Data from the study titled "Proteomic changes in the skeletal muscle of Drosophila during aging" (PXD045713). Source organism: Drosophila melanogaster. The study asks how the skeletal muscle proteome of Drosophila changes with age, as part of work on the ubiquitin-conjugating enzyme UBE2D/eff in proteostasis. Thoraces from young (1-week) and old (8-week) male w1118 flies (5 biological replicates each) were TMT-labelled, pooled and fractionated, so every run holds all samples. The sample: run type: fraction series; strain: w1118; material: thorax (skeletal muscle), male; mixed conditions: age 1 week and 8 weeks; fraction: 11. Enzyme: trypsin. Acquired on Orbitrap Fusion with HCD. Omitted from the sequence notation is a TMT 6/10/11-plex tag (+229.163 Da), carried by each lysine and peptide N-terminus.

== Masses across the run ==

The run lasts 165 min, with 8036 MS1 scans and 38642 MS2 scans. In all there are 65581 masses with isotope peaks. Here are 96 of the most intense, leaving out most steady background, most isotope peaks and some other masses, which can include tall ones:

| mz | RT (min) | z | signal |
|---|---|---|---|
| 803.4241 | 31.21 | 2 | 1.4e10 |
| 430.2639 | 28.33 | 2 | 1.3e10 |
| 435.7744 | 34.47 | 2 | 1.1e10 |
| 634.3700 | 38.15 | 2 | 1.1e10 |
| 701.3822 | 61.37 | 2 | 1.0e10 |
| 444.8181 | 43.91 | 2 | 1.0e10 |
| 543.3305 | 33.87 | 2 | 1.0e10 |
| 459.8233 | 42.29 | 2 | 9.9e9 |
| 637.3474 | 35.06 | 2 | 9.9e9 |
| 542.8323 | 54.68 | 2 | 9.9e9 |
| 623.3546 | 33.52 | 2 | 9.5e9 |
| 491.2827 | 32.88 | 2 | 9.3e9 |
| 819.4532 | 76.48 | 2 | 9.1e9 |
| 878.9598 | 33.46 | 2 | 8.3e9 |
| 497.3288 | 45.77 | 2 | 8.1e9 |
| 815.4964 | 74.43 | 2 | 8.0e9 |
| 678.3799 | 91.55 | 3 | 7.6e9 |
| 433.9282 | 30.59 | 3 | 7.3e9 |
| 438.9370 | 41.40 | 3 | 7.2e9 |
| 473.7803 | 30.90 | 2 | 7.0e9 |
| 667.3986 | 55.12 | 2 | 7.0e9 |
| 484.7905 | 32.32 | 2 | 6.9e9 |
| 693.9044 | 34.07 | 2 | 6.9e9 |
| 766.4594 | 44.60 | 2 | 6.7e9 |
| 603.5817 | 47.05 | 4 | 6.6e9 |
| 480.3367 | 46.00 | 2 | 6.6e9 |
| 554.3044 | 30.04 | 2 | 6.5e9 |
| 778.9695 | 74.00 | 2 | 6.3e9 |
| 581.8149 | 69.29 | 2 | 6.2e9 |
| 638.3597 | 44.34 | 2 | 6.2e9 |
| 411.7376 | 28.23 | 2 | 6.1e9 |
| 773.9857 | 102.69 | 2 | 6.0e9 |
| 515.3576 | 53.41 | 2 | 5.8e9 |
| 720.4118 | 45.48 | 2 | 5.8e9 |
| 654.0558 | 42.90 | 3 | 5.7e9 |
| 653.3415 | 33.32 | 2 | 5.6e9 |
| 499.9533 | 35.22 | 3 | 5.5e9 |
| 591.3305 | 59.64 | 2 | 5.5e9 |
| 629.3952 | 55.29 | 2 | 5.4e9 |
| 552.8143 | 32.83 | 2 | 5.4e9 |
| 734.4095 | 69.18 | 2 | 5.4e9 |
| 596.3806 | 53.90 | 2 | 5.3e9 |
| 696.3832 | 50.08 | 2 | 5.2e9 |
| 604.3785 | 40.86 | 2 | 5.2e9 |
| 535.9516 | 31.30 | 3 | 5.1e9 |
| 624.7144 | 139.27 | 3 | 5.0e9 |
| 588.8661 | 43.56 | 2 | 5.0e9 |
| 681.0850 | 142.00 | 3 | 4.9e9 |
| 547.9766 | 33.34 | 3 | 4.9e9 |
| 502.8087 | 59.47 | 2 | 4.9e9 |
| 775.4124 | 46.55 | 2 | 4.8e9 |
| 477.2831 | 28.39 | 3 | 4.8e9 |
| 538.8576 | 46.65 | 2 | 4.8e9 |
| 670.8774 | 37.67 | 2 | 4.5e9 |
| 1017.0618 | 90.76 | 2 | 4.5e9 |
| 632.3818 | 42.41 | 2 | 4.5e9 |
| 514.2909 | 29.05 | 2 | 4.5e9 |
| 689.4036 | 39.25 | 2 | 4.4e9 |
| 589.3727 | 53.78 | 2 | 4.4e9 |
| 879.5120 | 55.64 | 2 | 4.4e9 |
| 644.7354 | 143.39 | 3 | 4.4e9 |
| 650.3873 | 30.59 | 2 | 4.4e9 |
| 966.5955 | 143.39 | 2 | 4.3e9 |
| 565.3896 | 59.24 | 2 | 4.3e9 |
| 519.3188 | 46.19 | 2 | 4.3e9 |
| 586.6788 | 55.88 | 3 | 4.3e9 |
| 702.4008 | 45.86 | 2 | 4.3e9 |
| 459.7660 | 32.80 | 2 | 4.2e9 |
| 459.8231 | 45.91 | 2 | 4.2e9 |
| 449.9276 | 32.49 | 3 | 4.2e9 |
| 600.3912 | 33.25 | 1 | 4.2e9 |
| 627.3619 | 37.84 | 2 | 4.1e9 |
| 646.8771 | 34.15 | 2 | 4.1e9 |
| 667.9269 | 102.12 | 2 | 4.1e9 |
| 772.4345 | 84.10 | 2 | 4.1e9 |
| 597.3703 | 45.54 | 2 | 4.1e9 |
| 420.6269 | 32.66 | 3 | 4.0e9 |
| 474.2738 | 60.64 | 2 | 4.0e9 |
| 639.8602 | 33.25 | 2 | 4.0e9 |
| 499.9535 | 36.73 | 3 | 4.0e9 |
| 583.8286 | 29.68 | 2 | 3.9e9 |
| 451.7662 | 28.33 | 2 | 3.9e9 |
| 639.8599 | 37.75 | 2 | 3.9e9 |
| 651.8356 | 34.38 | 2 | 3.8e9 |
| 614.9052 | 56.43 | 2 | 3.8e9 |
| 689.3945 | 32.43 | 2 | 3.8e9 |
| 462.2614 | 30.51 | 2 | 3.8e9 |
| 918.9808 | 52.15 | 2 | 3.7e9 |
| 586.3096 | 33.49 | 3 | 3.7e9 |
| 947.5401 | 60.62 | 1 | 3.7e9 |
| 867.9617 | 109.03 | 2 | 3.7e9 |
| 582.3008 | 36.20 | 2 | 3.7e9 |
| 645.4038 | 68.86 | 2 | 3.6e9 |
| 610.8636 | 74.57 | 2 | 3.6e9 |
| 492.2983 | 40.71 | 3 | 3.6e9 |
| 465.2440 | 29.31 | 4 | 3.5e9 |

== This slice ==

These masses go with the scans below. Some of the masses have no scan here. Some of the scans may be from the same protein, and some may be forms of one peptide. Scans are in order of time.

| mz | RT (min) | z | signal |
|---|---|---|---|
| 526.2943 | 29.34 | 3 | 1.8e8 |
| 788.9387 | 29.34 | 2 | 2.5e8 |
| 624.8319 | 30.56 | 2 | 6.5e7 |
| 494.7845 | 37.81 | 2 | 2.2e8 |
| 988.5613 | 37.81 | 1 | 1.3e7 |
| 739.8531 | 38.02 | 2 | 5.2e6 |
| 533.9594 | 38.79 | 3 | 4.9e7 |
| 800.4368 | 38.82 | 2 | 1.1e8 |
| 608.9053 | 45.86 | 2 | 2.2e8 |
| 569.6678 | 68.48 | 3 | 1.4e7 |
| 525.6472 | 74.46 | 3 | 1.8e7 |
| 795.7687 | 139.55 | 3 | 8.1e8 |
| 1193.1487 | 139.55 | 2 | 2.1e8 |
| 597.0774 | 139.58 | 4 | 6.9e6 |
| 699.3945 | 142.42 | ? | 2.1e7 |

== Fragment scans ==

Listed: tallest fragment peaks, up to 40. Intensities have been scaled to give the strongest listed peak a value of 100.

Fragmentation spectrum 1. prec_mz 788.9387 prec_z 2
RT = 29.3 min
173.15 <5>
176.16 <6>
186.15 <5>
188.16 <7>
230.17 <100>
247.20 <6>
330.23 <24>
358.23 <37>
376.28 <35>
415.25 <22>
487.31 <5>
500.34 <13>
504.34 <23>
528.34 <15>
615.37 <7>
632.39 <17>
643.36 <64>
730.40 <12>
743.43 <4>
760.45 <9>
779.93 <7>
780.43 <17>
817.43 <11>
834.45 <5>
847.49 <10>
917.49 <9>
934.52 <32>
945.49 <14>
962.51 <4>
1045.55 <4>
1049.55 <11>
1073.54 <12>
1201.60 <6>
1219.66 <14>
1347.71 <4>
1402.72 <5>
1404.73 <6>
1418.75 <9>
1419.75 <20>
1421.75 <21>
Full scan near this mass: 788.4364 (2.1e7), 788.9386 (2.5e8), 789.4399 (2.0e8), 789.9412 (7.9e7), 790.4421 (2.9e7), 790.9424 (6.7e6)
Possible sequences:
1. QGLDSSQQQK: 99%
Protein: Muscle-specific protein 300 kDa (Msp300, M9MRD1)
Labelled peaks:
230.17 cleaved tag
330.23 a1
358.23 b1
376.28 y1
415.25 b2
487.31 y2-NH3
500.34 a3
504.34 y2
528.34 b3
615.37 y3-NH3
632.39 y3
643.36 b4
730.40 b5
743.43 y4-NH3
760.45 y4
779.93 precursor-H2O²⁺
780.43 precursor-NH3²⁺
817.43 b6
847.49 y5
917.49 y6-NH3
934.52 y6
945.49 b7
1045.55 a8
1049.55 y7
1073.54 b8
1201.60 b9
1219.66 y9

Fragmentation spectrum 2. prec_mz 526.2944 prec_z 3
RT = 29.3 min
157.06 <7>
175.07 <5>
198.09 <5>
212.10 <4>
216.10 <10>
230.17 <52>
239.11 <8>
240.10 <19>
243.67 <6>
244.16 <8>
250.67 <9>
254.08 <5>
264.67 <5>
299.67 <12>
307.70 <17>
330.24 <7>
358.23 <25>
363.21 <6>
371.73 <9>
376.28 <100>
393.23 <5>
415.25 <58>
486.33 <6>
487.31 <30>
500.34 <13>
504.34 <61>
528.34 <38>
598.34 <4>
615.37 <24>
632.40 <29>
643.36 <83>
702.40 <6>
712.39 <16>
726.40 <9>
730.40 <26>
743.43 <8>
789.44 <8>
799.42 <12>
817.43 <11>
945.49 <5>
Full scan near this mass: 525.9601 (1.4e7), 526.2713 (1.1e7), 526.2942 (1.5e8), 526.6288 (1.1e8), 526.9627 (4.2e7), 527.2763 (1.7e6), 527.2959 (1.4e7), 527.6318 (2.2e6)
Same neutral mass as scan 1, at another charge and at about the same time. The peaks in common include scan 1's b3, b4, b5, b6, b7, y1, y2 and y3.
Possible sequences:
1. QGLDSSQQQK: 99%
Protein: Muscle-specific protein 300 kDa (Msp300, M9MRD1)
Labelled peaks:
157.06 int. SS-H2O
175.07 int. SS
198.09 int. SQ-H2O
216.10 int. SQ
230.17 cleaved tag
244.16 y2-NH3²⁺
330.24 a1
358.23 b1
376.28 y1
415.25 b2
486.33 y2-H2O
487.31 y2-NH3
500.34 a3
504.34 y2
528.34 b3
615.37 y3-NH3
632.40 y3
643.36 b4
702.40 a5
712.39 b5-H2O
730.40 b5
743.43 y4-NH3
789.44 a6
799.42 b6-H2O
817.43 b6
945.49 b7

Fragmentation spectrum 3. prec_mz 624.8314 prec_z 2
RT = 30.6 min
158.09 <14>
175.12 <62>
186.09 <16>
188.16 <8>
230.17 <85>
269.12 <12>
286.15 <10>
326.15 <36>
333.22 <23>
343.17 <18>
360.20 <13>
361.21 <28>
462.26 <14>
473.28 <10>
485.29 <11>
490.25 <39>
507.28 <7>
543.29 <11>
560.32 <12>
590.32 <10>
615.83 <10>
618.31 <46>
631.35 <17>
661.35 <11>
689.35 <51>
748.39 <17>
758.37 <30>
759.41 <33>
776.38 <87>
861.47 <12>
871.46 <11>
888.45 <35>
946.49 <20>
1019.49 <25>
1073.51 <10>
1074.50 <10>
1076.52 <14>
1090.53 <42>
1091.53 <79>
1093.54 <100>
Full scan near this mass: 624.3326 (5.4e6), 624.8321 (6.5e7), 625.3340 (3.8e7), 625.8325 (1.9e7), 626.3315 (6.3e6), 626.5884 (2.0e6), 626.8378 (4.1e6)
Possible sequences:
1. MEQASIGQR: 99%
Protein: Muscle-specific protein 300 kDa (Msp300, M9MRD1)
Labelled peaks:
158.09 y1-NH3
175.12 y1
186.09 int. GQ
230.17 cleaved tag
286.15 y2-NH3
333.22 a1
343.17 y3-NH3
360.20 y3
361.21 b1
462.26 a2
473.28 y4
490.25 b2
543.29 y5-NH3
560.32 y5
590.32 a3
615.83 precursor-H2O²⁺
618.31 b3
631.35 y6
661.35 a4
689.35 b4
748.39 a5
758.37 b5-H2O
759.41 y7
776.38 b5
871.46 b6-H2O
888.45 y8
946.49 b7

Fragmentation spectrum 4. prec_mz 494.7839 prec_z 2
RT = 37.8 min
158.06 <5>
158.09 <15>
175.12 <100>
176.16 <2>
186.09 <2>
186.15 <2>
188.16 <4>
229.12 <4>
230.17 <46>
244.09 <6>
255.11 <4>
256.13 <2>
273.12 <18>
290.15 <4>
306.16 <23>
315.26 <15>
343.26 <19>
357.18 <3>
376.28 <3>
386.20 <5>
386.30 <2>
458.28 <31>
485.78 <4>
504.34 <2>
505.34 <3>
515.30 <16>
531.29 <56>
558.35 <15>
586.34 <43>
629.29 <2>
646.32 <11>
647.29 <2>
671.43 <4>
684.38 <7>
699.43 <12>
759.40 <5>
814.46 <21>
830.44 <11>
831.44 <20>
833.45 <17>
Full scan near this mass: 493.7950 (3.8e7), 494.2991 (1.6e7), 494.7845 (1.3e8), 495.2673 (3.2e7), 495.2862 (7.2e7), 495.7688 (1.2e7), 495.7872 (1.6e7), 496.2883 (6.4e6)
Possible sequences:
1. LDGALDR: 99%
Protein: Insulin-degrading enzyme (Ide, P22817)
Labelled peaks:
158.09 y1-NH3
175.12 y1
229.12 int. LD
230.17 cleaved tag
244.09 int. DGA
273.12 y2-NH3
290.15 y2
315.26 a1
343.26 b1
357.18 int. DGAL
386.20 y3-NH3
458.28 b2
485.78 precursor-H2O²⁺
515.30 b3
531.29 y5
558.35 a4
586.34 b4
629.29 y6-NH3
646.32 y6
671.43 a5
699.43 b5
814.46 b6

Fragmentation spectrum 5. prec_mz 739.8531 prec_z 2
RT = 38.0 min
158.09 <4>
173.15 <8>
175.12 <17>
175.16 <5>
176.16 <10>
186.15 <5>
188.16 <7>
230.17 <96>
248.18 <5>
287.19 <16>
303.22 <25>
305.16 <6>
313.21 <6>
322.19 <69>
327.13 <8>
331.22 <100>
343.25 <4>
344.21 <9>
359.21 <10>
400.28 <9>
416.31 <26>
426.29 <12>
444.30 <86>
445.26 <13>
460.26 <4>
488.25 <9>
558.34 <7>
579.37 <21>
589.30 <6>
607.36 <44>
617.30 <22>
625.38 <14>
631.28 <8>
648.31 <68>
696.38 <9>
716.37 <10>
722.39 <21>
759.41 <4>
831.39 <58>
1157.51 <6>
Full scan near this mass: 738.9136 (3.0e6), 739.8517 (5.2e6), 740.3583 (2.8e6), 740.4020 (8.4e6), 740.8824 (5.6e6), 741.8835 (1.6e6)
Possible sequences:
1. EEEVDPNDFR: 99%
Protein: Modifier of mdg4 (mod(mdg4), Q86B87)
Labelled peaks:
158.09 y1-NH3
175.12 y1
230.17 cleaved tag
305.16 y2-NH3
322.19 y2
327.13 int. DPN
331.22 a1
359.21 b1
460.26 a2
488.25 b2
589.30 a3
617.30 b3
631.28 y5-NH3
648.31 y5
716.37 b4
831.39 b5
1157.51 b8

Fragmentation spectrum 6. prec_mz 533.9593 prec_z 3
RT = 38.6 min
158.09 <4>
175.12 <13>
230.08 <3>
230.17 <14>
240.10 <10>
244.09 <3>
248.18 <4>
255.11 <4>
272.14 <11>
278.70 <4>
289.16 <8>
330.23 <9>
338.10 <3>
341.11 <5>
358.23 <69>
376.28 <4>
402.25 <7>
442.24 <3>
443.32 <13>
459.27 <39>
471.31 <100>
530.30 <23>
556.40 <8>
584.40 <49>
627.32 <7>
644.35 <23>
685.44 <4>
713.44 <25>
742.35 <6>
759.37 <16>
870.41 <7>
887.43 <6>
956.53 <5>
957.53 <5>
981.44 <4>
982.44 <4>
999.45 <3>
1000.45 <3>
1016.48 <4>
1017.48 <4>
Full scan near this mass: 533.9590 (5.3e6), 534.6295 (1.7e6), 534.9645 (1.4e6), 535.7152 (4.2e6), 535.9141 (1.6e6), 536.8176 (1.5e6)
Possible sequences:
1. QLIEQDNAGLNR: 99%
Protein: Muscle-specific protein 300 kDa (Msp300, M9MRD1)
Labelled peaks:
158.09 y1-NH3
175.12 y1
230.08 int. DN
230.17 cleaved tag
244.09 int. QD
272.14 y2-NH3
289.16 y2
330.23 a1
358.23 b1
402.25 y3
442.24 y4-NH3
443.32 a2
459.27 y4
471.31 b2
530.30 y5
556.40 a3
584.40 b3
627.32 y6-NH3
644.35 y6
685.44 a4
713.44 b4
742.35 y7-NH3
759.37 y7
870.41 y8-NH3
887.43 y8
956.53 b6
957.53 b6 iso1
999.45 y9-NH3
1000.45 y9-NH3 iso1
1016.48 y9
1017.48 y9 iso1

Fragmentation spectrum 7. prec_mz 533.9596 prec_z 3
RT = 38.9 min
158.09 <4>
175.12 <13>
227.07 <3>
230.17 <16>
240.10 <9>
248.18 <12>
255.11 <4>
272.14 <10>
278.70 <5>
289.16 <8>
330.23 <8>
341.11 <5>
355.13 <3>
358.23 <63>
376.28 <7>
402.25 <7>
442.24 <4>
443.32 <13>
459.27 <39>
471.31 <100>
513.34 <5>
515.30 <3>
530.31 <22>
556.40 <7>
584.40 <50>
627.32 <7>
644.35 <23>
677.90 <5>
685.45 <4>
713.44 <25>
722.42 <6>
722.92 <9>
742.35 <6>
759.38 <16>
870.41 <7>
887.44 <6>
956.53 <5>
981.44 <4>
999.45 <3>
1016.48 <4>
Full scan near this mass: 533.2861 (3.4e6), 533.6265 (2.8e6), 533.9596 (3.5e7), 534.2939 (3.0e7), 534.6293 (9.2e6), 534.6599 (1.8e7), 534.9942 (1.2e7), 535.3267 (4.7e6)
Same precursor as scan 6 and at about the same time. The peaks in common include that scan's y2, y3, y4, y5, y6, y7, y8 and y9.
Possible sequences:
1. QLIEQDNAGLNR: 99%
Protein: Muscle-specific protein 300 kDa (Msp300, M9MRD1)
Labelled peaks:
158.09 y1-NH3
175.12 y1
230.17 cleaved tag
272.14 y2-NH3
289.16 y2
330.23 a1
358.23 b1
402.25 y3
442.24 y4-NH3
443.32 a2
459.27 y4
471.31 b2
530.31 y5
556.40 a3
584.40 b3
627.32 y6-NH3
644.35 y6
685.45 a4
713.44 b4
742.35 y7-NH3
759.38 y7
870.41 y8-NH3
887.44 y8
956.53 b6
999.45 y9-NH3
1016.48 y9

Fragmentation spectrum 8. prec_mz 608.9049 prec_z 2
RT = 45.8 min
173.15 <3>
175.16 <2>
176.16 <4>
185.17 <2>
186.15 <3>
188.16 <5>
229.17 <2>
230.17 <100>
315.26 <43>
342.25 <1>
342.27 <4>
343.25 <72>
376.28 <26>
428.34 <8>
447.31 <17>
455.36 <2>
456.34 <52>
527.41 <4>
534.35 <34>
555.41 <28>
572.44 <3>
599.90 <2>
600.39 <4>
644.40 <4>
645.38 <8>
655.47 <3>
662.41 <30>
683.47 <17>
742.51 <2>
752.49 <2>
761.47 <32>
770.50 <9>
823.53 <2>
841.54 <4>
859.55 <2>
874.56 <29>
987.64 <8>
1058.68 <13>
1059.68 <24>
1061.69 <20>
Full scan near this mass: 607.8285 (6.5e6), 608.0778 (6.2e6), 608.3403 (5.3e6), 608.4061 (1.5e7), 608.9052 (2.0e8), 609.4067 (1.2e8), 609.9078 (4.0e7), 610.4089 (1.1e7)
Possible sequences:
1. IIVQSAK: 99%
Protein: Insulin-degrading enzyme (Ide, P22817)
Labelled peaks:
230.17 cleaved tag
315.26 a1
343.25 b1
376.28 y1
428.34 a2
447.31 y2
456.34 b2
527.41 a3
534.35 y3
555.41 b3
599.90 precursor-H2O²⁺
600.39 precursor-NH3²⁺
644.40 y4-H2O
645.38 y4-NH3
655.47 a4
662.41 y4
683.47 b4
742.51 a5
752.49 b5-H2O
761.47 y5
770.50 b5
823.53 b6-H2O
841.54 b6
874.56 y6

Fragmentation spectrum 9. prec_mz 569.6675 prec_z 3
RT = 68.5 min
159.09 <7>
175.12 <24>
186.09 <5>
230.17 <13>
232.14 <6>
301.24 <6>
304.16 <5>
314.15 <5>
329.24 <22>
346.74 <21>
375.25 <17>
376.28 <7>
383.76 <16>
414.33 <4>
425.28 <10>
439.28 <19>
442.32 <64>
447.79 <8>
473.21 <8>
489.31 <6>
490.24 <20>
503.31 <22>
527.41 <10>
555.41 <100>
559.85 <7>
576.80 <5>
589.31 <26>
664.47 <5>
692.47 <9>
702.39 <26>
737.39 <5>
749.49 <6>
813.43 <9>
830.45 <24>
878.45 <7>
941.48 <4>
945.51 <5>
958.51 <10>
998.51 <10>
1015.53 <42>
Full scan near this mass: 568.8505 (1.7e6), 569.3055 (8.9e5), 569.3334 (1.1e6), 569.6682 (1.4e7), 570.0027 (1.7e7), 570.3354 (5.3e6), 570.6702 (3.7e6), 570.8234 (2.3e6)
Possible sequences:
1. VLLHGQQLVWER: 99%
Protein: Ceramide kinase, isoform A (Cerk, Q9VNA6)
Labelled peaks:
159.09 immonium W
175.12 y1
186.09 int. GQ
230.17 cleaved tag
301.24 a1
304.16 y2
314.15 int. GQQ
329.24 b1
346.74 b4²⁺
375.25 b5²⁺
414.33 a2
439.28 b6²⁺
442.32 b2
473.21 y3-NH3
490.24 y3
503.31 b7²⁺
527.41 a3
555.41 b3
559.85 b8²⁺
576.80 y9²⁺
589.31 y4
664.47 a4
692.47 b4
702.39 y5
749.49 b5
813.43 y6-NH3
830.45 y6
941.48 y7-NH3
958.51 y7
998.51 y8-NH3
1015.53 y8

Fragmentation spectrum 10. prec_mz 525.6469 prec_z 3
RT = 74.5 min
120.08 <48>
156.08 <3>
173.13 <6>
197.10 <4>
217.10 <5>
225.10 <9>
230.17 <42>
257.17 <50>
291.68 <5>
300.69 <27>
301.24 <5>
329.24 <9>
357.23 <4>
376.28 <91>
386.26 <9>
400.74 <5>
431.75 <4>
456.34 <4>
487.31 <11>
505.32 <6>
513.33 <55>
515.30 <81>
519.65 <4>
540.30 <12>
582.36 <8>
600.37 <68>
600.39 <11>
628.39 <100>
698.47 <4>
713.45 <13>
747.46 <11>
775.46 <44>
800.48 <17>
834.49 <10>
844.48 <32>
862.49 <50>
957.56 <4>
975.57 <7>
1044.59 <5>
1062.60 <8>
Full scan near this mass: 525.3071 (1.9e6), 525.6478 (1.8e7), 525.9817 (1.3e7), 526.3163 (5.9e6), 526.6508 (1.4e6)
Possible sequences:
1. VGELFSLSHK: 99%
Protein: Muscle-specific protein 300 kDa (Msp300, M9MRD1)
Labelled peaks:
120.08 immonium F
197.10 int. SH-CO
225.10 int. SH
230.17 cleaved tag
257.17 y2²⁺
291.68 y3-H2O²⁺
300.69 y3²⁺
301.24 a1
329.24 b1
357.23 y4²⁺
376.28 y1
386.26 b2
400.74 y5²⁺
487.31 a3
513.33 y2
515.30 b3
519.65 precursor-H2O³⁺
582.36 y3-H2O
600.37 y3
600.39 a4
628.39 b4
713.45 y4
747.46 a5
775.46 b5
800.48 y5
834.49 a6
844.48 b6-H2O
862.49 b6
957.56 b7-H2O
975.57 b7
1044.59 b8-H2O
1062.60 b8

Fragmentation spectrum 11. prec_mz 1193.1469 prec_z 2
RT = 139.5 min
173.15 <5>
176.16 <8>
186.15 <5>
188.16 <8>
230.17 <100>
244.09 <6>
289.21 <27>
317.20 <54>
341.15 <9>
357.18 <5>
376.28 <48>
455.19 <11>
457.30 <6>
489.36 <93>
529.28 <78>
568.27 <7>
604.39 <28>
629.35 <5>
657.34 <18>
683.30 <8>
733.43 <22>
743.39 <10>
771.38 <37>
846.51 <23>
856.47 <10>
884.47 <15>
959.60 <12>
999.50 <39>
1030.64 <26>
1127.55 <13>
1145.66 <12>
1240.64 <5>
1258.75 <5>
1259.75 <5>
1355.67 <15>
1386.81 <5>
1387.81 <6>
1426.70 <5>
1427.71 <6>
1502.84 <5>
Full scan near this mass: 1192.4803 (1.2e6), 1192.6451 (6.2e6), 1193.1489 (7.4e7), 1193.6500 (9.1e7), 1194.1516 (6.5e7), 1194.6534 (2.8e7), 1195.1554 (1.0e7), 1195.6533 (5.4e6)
Possible sequences:
1. SPDQNIDQLDALLEDLK: 99%
Protein: Uncharacterized protein, isoform C (Dmel\CG8547, Q0E980)
Labelled peaks:
230.17 cleaved tag
244.09 int. DQ
289.21 a1
317.20 b1
341.15 int. PDQ
357.18 int. IDQ
376.28 y1
455.19 int. PDQN
489.36 y2
529.28 b3
568.27 int. PDQNI
604.39 y3
629.35 a4
657.34 b4
683.30 int. PDQNID
733.43 y4
743.39 a5
771.38 b5
846.51 y5
856.47 y13-NH3²⁺
884.47 b6
959.60 y6
999.50 b7
1030.64 y7
1127.55 b8
1145.66 y8
1240.64 b9
1258.75 y9
1259.75 y9 iso1
1355.67 b10
1386.81 y10
1387.81 y10 iso1
1426.70 b11
1427.71 b11 iso1

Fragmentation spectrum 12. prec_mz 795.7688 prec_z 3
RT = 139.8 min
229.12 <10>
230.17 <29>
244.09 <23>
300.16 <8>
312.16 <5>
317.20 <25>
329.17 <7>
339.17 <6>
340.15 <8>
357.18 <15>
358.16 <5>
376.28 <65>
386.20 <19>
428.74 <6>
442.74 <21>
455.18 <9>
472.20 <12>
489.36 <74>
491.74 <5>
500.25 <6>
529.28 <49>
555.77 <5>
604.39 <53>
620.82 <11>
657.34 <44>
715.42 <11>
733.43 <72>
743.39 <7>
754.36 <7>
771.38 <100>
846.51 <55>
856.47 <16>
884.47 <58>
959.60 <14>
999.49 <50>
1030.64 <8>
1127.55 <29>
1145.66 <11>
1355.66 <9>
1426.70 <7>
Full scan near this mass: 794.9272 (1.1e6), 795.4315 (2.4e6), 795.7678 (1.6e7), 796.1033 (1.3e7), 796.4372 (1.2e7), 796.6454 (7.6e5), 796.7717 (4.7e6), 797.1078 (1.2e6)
The same neutral mass as scan 11, at another charge and at about the same time. The peaks in common include scan 11's y1, y2, y3, y4, y5, y6, y7 and y8.
Possible sequences:
1. SPDQNIDQLDALLEDLK: 99%
Protein: Uncharacterized protein, isoform C (Dmel\CG8547, Q0E980)
Labelled peaks:
229.12 int. ID
230.17 cleaved tag
244.09 int. DQ
300.16 int. LDA
317.20 b1
340.15 int. LED-H2O
357.18 int. IDQ
358.16 int. LED
376.28 y1
472.20 int. DQLD
489.36 y2
529.28 b3
604.39 y3
657.34 b4
715.42 y4-H2O
733.43 y4
743.39 a5
754.36 b5-NH3
771.38 b5
846.51 y5
856.47 y13-NH3²⁺
884.47 b6
959.60 y6
999.49 b7
1030.64 y7
1127.55 b8
1145.66 y8
1355.66 b10
1426.70 b11

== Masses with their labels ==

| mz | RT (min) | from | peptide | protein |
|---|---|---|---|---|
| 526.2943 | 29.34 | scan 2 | QGLDSSQQQK | Msp300 |
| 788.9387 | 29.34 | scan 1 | QGLDSSQQQK | Msp300 |
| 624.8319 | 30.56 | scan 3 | MEQASIGQR | Msp300 |
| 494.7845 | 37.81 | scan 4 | LDGALDR | Ide |
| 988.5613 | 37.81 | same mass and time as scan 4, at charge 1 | LDGALDR | Ide |
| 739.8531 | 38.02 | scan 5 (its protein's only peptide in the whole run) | EEEVDPNDFR | mod(mdg4) (rests on one peptide) |
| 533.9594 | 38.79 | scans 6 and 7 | QLIEQDNAGLNR | Msp300 |
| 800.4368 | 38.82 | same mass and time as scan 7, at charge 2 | QLIEQDNAGLNR | Msp300 |
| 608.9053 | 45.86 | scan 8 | IIVQSAK | Ide |
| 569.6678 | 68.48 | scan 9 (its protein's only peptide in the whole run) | VLLHGQQLVWER | Cerk (rests on one peptide) |
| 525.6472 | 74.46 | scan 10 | VGELFSLSHK | Msp300 |
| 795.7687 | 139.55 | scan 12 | SPDQNIDQLDALLEDLK | Uncharacterized protein, isoform C (Q0E980) |
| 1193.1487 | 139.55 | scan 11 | SPDQNIDQLDALLEDLK | Uncharacterized protein, isoform C (Q0E980) |
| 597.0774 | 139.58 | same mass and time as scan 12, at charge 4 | SPDQNIDQLDALLEDLK | Uncharacterized protein, isoform C (Q0E980) |
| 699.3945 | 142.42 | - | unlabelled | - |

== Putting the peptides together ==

- Scans 1, 2, 3, 6, 7 and 10: 4 peptides of Muscle-specific protein 300 kDa (Msp300, M9MRD1). These scans cover residues 7738-7749, 8218-8227, 10629-10638 and 11258-11266 of its 12345 residues.
- Scans 4 and 8: 2 peptides of Insulin-degrading enzyme (Ide, P22817). These scans cover residues 131-137 and 822-828 of its 990 residues.